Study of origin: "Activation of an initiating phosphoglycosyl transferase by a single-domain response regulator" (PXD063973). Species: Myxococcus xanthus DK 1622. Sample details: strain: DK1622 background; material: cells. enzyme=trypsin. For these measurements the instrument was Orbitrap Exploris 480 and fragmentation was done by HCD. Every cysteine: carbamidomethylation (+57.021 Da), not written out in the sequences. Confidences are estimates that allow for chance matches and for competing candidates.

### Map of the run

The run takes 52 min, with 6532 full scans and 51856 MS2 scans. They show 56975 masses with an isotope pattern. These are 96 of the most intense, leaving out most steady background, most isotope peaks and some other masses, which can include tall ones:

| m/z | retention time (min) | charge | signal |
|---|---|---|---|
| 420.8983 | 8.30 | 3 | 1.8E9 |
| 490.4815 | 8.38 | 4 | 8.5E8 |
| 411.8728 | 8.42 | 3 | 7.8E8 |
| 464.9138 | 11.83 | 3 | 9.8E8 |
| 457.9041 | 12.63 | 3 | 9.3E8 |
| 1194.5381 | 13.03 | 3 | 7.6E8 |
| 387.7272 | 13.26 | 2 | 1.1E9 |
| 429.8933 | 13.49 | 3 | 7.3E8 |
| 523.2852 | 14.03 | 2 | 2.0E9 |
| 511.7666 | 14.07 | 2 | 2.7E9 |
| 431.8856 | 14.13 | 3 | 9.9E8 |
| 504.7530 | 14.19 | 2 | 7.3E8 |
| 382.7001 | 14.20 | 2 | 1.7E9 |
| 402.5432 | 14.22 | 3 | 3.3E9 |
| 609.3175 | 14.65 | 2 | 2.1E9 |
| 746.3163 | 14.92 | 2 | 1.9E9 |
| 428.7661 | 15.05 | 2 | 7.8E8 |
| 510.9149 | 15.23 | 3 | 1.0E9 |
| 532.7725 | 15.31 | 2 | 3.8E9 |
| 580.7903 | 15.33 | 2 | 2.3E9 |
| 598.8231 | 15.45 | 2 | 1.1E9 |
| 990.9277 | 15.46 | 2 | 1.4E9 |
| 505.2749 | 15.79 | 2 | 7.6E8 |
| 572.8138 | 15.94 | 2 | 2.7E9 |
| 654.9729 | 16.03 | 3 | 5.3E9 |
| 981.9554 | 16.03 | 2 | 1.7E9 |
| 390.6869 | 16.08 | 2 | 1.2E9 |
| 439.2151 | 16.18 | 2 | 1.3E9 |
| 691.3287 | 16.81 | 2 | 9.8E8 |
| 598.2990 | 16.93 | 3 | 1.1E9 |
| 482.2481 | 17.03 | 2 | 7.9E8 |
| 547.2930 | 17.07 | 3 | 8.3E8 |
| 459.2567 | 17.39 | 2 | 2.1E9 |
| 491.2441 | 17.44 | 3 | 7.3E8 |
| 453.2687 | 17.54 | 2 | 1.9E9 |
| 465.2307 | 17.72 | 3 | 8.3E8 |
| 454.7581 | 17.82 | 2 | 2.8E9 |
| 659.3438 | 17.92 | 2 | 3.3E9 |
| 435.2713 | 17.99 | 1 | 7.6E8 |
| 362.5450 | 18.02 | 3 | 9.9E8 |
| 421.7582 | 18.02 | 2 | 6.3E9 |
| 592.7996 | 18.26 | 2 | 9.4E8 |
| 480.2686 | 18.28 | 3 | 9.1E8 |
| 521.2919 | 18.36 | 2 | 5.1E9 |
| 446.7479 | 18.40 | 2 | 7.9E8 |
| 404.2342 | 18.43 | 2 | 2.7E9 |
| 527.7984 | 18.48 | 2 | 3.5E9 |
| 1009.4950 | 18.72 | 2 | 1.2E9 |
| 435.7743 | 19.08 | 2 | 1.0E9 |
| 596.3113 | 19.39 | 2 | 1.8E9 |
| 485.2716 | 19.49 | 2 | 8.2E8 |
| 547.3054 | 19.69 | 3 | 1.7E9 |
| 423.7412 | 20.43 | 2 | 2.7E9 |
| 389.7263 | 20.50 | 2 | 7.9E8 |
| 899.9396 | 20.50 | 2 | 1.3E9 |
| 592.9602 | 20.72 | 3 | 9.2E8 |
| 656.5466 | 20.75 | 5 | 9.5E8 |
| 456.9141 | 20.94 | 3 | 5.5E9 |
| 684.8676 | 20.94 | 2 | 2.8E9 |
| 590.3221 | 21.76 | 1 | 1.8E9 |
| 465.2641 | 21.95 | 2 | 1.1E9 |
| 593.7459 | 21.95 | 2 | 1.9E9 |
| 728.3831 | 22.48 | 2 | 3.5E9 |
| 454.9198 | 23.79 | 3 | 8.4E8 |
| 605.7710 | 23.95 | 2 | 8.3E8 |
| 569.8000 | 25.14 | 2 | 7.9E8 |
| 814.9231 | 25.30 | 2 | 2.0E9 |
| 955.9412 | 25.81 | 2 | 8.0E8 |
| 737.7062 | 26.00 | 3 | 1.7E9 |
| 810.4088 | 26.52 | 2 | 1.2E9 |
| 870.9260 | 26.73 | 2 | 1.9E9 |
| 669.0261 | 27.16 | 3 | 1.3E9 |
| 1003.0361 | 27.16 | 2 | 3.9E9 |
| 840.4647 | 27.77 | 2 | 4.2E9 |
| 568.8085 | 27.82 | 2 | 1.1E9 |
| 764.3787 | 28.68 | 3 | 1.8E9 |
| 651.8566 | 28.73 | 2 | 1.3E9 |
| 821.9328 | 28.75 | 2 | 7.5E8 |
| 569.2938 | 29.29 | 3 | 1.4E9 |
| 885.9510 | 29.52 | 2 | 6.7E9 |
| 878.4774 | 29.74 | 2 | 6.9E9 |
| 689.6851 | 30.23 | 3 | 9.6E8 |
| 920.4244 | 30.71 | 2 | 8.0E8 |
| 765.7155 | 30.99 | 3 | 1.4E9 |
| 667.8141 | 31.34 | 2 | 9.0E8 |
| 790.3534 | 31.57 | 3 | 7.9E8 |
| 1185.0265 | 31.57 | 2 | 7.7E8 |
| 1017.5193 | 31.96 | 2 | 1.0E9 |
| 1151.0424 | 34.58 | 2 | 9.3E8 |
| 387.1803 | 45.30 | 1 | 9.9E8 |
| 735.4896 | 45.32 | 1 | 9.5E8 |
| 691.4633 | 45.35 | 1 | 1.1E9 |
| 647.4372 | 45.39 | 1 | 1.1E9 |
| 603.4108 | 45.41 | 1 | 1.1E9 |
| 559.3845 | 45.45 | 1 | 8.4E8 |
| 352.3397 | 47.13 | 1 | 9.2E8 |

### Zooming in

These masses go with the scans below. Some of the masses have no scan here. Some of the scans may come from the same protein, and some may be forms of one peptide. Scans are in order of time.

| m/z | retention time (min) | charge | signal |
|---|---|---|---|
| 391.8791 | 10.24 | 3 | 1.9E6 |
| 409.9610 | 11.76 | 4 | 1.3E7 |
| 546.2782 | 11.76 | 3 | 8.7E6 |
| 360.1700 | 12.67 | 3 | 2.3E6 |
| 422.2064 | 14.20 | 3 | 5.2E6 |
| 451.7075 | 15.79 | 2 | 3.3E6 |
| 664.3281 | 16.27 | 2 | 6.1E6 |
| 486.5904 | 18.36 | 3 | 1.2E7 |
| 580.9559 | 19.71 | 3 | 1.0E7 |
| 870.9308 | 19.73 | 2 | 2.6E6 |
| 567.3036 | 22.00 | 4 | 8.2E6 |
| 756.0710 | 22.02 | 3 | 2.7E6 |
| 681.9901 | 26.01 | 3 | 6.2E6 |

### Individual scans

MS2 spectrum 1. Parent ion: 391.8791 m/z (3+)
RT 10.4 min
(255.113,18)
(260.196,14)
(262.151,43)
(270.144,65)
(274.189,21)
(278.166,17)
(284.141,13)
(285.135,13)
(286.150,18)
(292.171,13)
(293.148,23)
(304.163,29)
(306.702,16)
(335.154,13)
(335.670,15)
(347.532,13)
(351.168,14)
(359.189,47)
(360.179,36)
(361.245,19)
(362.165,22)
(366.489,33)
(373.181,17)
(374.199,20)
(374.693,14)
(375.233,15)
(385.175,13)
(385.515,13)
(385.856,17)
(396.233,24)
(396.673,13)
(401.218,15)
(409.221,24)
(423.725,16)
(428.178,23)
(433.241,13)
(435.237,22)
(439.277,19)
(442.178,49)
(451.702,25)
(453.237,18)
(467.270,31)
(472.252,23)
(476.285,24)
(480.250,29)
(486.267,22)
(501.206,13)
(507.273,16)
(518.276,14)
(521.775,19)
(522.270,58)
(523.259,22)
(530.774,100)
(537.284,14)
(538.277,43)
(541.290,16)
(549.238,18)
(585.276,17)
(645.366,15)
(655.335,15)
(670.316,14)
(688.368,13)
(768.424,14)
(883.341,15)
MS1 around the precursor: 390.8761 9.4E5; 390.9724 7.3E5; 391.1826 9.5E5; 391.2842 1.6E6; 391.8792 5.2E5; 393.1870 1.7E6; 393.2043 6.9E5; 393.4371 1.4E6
Best candidate: LTRDPDTLSR
P(correct): 0.99
Source protein: Leucine rich repeat variant (MXAN_5812, Q1D074)
Peak identities:
262.151 y2
373.181 int(TRD)
375.233 y3
476.285 y4
480.250 y8++
486.267 b4
521.775 y9-H2O++
522.270 y9-NH3++
530.774 y9++
688.368 y6

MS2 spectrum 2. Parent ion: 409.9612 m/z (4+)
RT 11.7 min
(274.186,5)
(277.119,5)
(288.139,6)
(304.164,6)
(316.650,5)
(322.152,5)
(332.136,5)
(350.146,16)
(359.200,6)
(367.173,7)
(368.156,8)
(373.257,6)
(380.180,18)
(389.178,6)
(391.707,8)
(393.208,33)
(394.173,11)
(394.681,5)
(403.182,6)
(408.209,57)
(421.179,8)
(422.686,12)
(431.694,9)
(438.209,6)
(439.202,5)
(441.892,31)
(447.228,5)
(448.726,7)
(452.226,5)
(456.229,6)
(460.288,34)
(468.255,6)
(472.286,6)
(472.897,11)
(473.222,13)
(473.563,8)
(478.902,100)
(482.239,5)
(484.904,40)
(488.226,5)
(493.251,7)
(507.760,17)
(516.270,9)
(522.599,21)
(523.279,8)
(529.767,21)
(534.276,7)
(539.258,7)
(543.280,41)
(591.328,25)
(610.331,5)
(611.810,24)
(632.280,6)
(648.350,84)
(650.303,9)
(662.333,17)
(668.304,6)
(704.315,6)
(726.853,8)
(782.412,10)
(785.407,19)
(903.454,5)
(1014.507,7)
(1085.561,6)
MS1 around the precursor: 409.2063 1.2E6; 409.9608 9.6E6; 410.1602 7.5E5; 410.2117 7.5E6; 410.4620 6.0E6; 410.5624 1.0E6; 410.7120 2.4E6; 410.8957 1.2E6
Best candidate: AIETHATQHGMSVVR
P(correct): 0.99
Source protein: Methionine aminopeptidase (map, Q1CWM6)
Peak identities:
274.186 y2
350.146 int(ETH-H2O)
367.173 int(TQH)
368.156 int(ETH)
373.257 y3
393.208 y7++
408.209 y11+++
438.209 int(HATQ)
441.892 y12+++
448.726 y8-NH3++
460.288 y4
484.904 y13+++
507.760 y9++
522.599 y14+++
543.280 y10++
591.328 y5
611.810 y11++
648.350 y6
662.333 y12++
726.853 y13++
785.407 y7
1014.507 y9
1085.561 y10

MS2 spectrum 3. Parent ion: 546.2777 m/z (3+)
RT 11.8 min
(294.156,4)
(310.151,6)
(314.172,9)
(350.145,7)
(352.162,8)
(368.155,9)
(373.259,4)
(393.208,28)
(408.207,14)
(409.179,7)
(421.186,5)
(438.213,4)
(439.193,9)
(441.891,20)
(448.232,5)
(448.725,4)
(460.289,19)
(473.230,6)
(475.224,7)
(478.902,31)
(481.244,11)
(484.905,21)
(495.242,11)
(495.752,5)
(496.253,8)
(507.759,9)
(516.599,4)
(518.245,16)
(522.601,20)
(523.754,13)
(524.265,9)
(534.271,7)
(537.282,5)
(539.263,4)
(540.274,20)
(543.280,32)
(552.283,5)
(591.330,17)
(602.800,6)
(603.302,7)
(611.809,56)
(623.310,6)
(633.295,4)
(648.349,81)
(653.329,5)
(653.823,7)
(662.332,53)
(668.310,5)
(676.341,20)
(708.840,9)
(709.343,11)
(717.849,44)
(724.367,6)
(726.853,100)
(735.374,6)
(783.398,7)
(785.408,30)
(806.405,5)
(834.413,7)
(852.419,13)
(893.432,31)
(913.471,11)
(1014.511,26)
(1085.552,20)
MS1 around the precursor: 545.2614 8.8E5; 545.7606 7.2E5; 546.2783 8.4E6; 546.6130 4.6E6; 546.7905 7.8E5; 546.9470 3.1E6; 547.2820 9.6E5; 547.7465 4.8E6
The same neutral mass as scan 2, in a different charge state and at about the same time. The peaks in common include that scan's y10, y10++, y11++, y12++, y12+++, y13++, y13+++ and y14+++.
Best candidate: AIETHATQHGMSVVR
P(correct): 0.99
Source protein: Methionine aminopeptidase (map, Q1CWM6)
Peak identities:
310.151 int(THA)
314.172 b3
350.145 int(ETH-H2O)
368.155 int(ETH)
373.259 y3
393.208 y7++
438.213 int(HATQ)
439.193 int(ETHA)
441.891 y12+++
448.232 y8-H2O++
448.725 y8-NH3++
460.289 y4
481.244 int(IETH)
484.905 y13+++
495.242 b9++
507.759 y9++
522.601 y14+++
523.754 b10++
534.271 b5-H2O
540.274 p-H2O+++
543.280 y10++
552.283 b5
591.330 y5
602.800 y11-H2O++
603.302 y11-NH3++
611.809 y11++
623.310 b6
648.349 y6
653.329 y12-H2O++
653.823 y12-NH3++
662.332 y12++
717.849 y13-H2O++
724.367 b7
726.853 y13++
783.398 y14++
785.408 y7
834.413 b8-H2O
852.419 b8
913.471 y8
1014.511 y9
1085.552 y10

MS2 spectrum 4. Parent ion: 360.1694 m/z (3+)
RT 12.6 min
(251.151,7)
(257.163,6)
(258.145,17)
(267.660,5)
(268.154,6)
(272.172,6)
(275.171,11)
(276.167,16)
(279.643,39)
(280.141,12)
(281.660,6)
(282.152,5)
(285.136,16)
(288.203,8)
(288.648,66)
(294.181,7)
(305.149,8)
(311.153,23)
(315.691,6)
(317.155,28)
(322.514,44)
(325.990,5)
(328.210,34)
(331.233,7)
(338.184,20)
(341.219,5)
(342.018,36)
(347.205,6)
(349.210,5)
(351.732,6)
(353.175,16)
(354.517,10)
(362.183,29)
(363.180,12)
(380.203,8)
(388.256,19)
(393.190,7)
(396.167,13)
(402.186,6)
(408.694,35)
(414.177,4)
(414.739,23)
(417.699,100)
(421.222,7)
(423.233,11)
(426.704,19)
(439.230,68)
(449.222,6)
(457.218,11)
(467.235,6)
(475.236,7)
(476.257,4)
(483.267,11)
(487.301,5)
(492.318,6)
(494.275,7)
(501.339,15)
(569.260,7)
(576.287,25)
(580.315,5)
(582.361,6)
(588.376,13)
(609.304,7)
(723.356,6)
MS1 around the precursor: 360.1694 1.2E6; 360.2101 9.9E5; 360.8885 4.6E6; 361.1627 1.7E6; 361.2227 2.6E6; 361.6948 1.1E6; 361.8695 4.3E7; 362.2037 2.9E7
Best candidate: EPEFHTYR
P(correct): 0.99
Source protein: Amine oxidase domain-containing protein (MXAN_1943, Q1DAZ2)
Peak identities:
279.643 y4-H2O++
285.136 int(FH)
288.648 y4++
317.155 y7+++
338.184 y2
353.175 y5-H2O++
362.183 y5++
396.167 int(EFH-H2O)
414.177 int(EFH)
417.699 y6-H2O++
421.222 y3-H2O
426.704 y6++
439.230 y3
475.236 y7++
576.287 y4
723.356 y5

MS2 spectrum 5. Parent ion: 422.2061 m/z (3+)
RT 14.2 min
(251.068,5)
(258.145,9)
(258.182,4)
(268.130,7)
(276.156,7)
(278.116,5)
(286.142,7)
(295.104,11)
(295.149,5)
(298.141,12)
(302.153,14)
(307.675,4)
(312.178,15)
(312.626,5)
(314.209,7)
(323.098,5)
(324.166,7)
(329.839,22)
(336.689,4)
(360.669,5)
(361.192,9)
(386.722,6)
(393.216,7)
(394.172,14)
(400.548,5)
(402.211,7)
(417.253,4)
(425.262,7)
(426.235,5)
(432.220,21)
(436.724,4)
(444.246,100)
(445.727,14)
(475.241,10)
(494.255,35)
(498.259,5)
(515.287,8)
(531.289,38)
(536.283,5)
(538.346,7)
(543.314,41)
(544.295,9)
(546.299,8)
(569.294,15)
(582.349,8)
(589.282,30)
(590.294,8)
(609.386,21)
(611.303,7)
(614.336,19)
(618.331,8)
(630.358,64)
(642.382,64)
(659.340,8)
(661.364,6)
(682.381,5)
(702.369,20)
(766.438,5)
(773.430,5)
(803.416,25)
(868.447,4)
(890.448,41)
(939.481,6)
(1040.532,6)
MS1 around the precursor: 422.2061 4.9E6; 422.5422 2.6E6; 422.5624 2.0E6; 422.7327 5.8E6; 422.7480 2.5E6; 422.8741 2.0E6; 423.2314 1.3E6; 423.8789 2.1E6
Best candidate: GGYPSTLNYHR
P(correct): 0.99
Source protein: Methionine aminopeptidase (map, Q1CWM6)
Peak identities:
268.130 int(PST-H2O)
278.116 b3
286.142 int(PST)
295.149 y4++
312.178 y2
329.839 y8+++
402.211 y6++
436.724 y7-H2O++
445.727 y7++
475.241 y3
494.255 y8++
589.282 y4
702.369 y5
803.416 y6
890.448 y7
Probable co-eluting peptide: AMVVPAEK (2+), giving y2 276.156, b3 302.153, y4 444.246, y5 543.314, y6 642.382

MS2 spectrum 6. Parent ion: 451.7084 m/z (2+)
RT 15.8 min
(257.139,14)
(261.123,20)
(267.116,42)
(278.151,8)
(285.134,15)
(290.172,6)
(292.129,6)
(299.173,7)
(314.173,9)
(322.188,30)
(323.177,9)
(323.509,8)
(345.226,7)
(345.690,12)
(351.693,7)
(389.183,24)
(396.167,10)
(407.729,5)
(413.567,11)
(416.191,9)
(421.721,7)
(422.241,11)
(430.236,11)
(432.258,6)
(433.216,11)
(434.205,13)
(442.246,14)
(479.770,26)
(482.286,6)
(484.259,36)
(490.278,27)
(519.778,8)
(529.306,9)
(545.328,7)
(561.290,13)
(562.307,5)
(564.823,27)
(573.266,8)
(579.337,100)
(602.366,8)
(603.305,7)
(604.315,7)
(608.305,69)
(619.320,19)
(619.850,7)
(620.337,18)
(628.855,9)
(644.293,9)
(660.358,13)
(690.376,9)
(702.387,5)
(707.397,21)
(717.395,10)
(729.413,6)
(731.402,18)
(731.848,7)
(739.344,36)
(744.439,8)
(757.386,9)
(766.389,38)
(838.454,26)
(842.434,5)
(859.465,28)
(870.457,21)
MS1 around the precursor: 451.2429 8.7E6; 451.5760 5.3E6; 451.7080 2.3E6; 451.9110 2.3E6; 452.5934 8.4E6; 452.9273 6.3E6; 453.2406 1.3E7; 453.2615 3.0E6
Best candidate: YMGEGFAK
P(correct): 0.90
Source protein: Amine oxidase domain-containing protein (MXAN_1943, Q1DAZ2)
Peak identities:
267.116 a2
422.241 y4
608.305 y6
739.344 y7
Probable co-eluting peptide: VQAVVQELRGEK (3+), giving b3 299.173, y5 602.366, y6 731.402, y7 859.465

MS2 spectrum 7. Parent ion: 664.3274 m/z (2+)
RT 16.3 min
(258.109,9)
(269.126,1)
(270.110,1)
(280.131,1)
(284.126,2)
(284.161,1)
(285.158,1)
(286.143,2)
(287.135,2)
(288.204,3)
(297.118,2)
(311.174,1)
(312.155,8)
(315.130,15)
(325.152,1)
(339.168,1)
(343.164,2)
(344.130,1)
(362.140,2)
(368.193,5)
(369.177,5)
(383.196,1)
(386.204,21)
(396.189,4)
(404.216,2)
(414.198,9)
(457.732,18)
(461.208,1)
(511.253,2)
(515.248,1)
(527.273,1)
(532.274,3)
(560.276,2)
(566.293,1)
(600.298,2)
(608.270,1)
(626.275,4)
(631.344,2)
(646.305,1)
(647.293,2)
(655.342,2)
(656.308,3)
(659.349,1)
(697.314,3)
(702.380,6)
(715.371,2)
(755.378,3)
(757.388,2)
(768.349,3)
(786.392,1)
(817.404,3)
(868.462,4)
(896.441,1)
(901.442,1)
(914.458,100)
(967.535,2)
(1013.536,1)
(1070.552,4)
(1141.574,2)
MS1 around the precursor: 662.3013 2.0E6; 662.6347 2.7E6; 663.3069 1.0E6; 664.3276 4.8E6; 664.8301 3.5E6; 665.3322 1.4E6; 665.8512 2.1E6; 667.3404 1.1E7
Best candidate: GEAGVPDAVQDAAK
P(correct): 0.99
Source protein: Amine oxidase domain-containing protein (MXAN_1943, Q1DAZ2)
Peak identities:
258.109 b3
284.126 int(PDA)
287.135 a4
297.118 b4-H2O
312.155 int(VPD)
315.130 b4
343.164 int(VQD)
369.177 int(GVPD)
383.196 int(VPDA)
386.204 y4-H2O
396.189 b5-H2O
404.216 y4
414.198 b5
457.732 y9++
511.253 b6
515.248 y5-NH3
532.274 y5
608.270 b7-H2O
626.275 b7
631.344 y6
697.314 b8
702.380 y7
817.404 y8
896.441 y9-H2O
914.458 y9
1013.536 y10
1070.552 y11
1141.574 y12

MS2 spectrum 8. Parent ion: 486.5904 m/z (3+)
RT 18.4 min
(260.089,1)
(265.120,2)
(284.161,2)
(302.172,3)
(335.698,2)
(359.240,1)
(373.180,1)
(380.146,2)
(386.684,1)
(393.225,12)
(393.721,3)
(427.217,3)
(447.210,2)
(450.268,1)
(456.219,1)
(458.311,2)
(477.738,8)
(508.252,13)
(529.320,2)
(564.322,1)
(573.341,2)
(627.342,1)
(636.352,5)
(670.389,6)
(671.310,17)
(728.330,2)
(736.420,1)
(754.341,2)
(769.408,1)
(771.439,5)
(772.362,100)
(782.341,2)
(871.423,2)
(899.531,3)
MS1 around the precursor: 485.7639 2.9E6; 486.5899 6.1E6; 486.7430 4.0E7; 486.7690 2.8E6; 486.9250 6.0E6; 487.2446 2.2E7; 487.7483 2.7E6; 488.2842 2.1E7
Best candidate: DAGSDIKTPDVIAR
P(correct): 0.90
Source protein: Methionine aminopeptidase (map, Q1CWM6)
Peak identities:
335.698 y6++
359.240 y3
450.268 y8++
458.311 y4
564.322 y10++
573.341 y5
627.342 y12-H2O++
636.352 y12++
670.389 y6
771.439 y7
899.531 y8

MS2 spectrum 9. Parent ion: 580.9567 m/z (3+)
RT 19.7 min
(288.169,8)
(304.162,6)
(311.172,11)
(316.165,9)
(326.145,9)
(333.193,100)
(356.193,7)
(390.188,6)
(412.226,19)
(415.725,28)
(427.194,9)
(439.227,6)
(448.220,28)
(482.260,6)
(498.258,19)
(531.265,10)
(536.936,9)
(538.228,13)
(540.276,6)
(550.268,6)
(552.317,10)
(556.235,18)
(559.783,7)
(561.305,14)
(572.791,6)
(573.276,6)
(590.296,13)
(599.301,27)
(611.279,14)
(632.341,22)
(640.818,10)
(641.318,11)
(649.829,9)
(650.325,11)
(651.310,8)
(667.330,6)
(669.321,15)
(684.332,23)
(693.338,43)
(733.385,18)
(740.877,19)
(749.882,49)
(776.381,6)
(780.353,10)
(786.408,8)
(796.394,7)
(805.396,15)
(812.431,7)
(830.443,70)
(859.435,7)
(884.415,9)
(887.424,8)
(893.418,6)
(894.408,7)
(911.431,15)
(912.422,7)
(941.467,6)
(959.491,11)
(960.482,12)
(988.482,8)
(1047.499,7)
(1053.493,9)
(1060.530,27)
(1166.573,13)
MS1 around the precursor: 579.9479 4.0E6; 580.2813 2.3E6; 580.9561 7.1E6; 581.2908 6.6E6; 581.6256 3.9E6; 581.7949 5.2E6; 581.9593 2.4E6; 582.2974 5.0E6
Best candidate: GGQLSTHTEPTAIDWK
P(correct): 0.99
Source protein: Amine oxidase domain-containing protein (MXAN_1943, Q1DAZ2)
Peak identities:
316.165 y2-NH3
326.145 int(STH)
333.193 y2
356.193 b4
415.725 y7++
427.194 int(STHT)
448.220 y3
498.258 int(PTAID)
561.305 y4
590.296 y10-H2O++
599.301 y10++
632.341 y5
640.818 y11-H2O++
641.318 y11-H2O++ iso1
649.829 y11++
650.325 y11++ iso1
684.332 y12-H2O++
693.338 y12++
733.385 y6
740.877 y13-H2O++
749.882 y13++
805.396 y14-NH3++
812.431 y7-H2O
830.443 y7
893.418 b9-H2O
911.431 b9
941.467 y8-H2O
959.491 y8
1060.530 y9

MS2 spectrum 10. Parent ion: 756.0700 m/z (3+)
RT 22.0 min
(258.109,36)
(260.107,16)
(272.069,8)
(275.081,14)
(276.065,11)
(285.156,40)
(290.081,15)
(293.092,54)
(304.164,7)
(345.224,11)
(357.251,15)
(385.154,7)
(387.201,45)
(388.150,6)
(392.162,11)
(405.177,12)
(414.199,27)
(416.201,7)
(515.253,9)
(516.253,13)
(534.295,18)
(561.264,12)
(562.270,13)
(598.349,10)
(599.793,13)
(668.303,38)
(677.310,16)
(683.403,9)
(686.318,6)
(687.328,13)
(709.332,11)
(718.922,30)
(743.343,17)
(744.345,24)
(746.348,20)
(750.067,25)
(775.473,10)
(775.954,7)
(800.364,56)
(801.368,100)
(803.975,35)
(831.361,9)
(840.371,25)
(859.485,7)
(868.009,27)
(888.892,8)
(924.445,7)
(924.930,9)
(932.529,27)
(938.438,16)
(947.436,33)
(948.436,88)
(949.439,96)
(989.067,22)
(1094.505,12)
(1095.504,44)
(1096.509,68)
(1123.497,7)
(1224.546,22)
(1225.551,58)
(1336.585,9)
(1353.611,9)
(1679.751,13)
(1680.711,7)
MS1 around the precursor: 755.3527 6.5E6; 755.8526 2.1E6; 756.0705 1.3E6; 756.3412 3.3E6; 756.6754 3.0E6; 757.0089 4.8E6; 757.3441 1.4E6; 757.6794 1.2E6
Best candidate: ECLEQGIAAVKPGRPISDIGR
P(correct): 0.99
Source protein: Methionine aminopeptidase (map, Q1CWM6)
Peak identities:
272.069 b2-H2O
290.081 b2
345.224 y3
385.154 b3-H2O
598.349 y11++
683.403 y13++
718.922 y14++
750.067 p-H2O+++
803.975 y16++
859.485 y17-NH3++
868.009 y17++
932.529 y18++
989.067 y19++

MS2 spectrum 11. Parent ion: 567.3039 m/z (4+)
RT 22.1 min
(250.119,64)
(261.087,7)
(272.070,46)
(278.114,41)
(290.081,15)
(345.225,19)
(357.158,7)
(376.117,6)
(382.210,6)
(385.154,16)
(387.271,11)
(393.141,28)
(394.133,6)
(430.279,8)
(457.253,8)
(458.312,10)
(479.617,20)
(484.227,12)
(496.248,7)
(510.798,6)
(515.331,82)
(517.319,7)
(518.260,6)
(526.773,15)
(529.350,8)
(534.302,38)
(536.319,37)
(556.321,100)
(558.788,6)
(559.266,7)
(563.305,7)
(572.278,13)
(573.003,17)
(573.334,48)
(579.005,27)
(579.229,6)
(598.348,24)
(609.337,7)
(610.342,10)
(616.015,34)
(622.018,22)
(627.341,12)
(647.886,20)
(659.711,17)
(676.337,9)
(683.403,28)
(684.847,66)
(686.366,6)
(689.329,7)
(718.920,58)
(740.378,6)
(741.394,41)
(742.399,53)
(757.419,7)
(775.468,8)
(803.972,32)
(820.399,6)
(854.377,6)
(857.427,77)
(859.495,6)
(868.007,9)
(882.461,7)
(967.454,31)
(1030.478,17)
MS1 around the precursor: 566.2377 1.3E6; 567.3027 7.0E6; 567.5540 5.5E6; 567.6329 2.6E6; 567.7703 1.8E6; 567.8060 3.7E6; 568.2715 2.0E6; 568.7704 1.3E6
The same neutral mass as scan 10, in a different charge state and at about the same time. The peaks in common include scan 10's b2, y3, y11++, y13++, y14++, y16++ and y17++.
Best candidate: ECLEQGIAAVKPGRPISDIGR
P(correct): 0.99
Source protein: Methionine aminopeptidase (map, Q1CWM6)
Peak identities:
272.070 b2-H2O
290.081 b2
345.225 y3
385.154 b3-H2O
479.617 y14+++
534.302 y10++
536.319 y16+++
579.005 y17+++
598.348 y11++
622.018 y18+++
647.886 y12++
659.711 y19+++
683.403 y13++
718.920 y14++
757.419 y7
775.468 y15++
803.972 y16++
859.495 y17-NH3++
868.007 y17++
Probable co-eluting peptide: NYDWPGNIR (2+), giving b2 278.114, b3 393.141, y5 556.321, y6 742.399, y7 857.427

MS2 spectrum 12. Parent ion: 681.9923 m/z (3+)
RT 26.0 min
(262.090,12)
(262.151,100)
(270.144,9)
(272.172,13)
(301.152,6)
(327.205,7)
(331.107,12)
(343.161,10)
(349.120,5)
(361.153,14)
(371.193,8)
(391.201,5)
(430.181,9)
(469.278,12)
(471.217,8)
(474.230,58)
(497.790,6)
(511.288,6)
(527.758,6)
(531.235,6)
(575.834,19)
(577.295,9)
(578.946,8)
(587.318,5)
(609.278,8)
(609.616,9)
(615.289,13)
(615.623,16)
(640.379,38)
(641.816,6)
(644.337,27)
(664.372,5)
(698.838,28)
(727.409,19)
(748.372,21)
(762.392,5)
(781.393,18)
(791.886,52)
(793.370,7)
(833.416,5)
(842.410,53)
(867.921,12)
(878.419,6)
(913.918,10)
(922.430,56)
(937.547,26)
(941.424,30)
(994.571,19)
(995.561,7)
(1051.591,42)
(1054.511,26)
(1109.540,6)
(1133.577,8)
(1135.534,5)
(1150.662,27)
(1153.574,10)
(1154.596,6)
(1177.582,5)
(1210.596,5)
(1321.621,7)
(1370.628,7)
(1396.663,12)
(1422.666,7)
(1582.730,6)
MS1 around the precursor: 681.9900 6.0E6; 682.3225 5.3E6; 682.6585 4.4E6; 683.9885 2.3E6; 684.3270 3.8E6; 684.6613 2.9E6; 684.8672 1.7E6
Best candidate: SLCTSVNEVICHGIPDSR
P(correct): 0.99
Source protein: Methionine aminopeptidase (map, Q1CWM6)
Peak identities:
262.151 y2
301.152 int(SVN)
331.107 int(CTS-H2O)
343.161 int(VNE)
349.120 int(CTS)
361.153 b3
391.201 y7++
471.217 y8++
474.230 y4
527.758 y9++
577.295 y10++
587.318 y5
615.289 y16+++
615.623 y16+++ iso1
641.816 y11++
644.337 y6
698.838 y12++
748.372 y13++
781.393 y7
791.886 y14++
842.410 y15++
913.918 y16-NH3++
922.430 y16++
941.424 y8
1054.511 y9
1153.574 y10
1396.663 y12
Probable co-eluting peptide: LVVGGPLSPATVPR (2+), giving y2 272.172, y6 640.379, y7 727.409, y9 937.547, y10 994.571, y11 1051.591, y12 1150.662

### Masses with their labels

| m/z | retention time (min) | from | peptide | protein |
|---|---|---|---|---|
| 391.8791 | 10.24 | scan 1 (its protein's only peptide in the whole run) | LTRDPDTLSR | Leucine rich repeat variant (Q1D074) (rests on one peptide) |
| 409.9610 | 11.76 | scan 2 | AIETHATQHGMSVVR | map |
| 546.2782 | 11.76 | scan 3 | AIETHATQHGMSVVR | map |
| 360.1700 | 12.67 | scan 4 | EPEFHTYR | Amine oxidase domain-containing protein (Q1DAZ2) |
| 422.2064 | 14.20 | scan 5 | GGYPSTLNYHR | map |
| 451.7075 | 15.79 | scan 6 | YMGEGFAK | Amine oxidase domain-containing protein (Q1DAZ2) |
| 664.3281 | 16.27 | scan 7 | GEAGVPDAVQDAAK | Amine oxidase domain-containing protein (Q1DAZ2) |
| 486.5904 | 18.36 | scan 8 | DAGSDIKTPDVIAR | map |
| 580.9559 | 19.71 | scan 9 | GGQLSTHTEPTAIDWK | Amine oxidase domain-containing protein (Q1DAZ2) |
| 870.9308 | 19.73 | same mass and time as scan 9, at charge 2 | GGQLSTHTEPTAIDWK | Amine oxidase domain-containing protein (Q1DAZ2) |
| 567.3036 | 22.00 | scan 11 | ECLEQGIAAVKPGRPISDIGR | map |
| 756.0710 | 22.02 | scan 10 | ECLEQGIAAVKPGRPISDIGR | map |
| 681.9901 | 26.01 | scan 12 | SLCTSVNEVICHGIPDSR | map |

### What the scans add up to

- Scans 2, 3, 5, 8, 10, 11 and 12: 5 peptides of Methionine aminopeptidase (map, Q1CWM6). These scans cover residues 82-95, 135-145, 149-166 and 211-246 of its 331 residues.
- Scans 4, 6, 7 and 9: 4 peptides of Amine oxidase domain-containing protein (MXAN_1943, Q1DAZ2). These scans cover residues 140-147, 221-236, 269-282 and 311-318 of its 437 residues.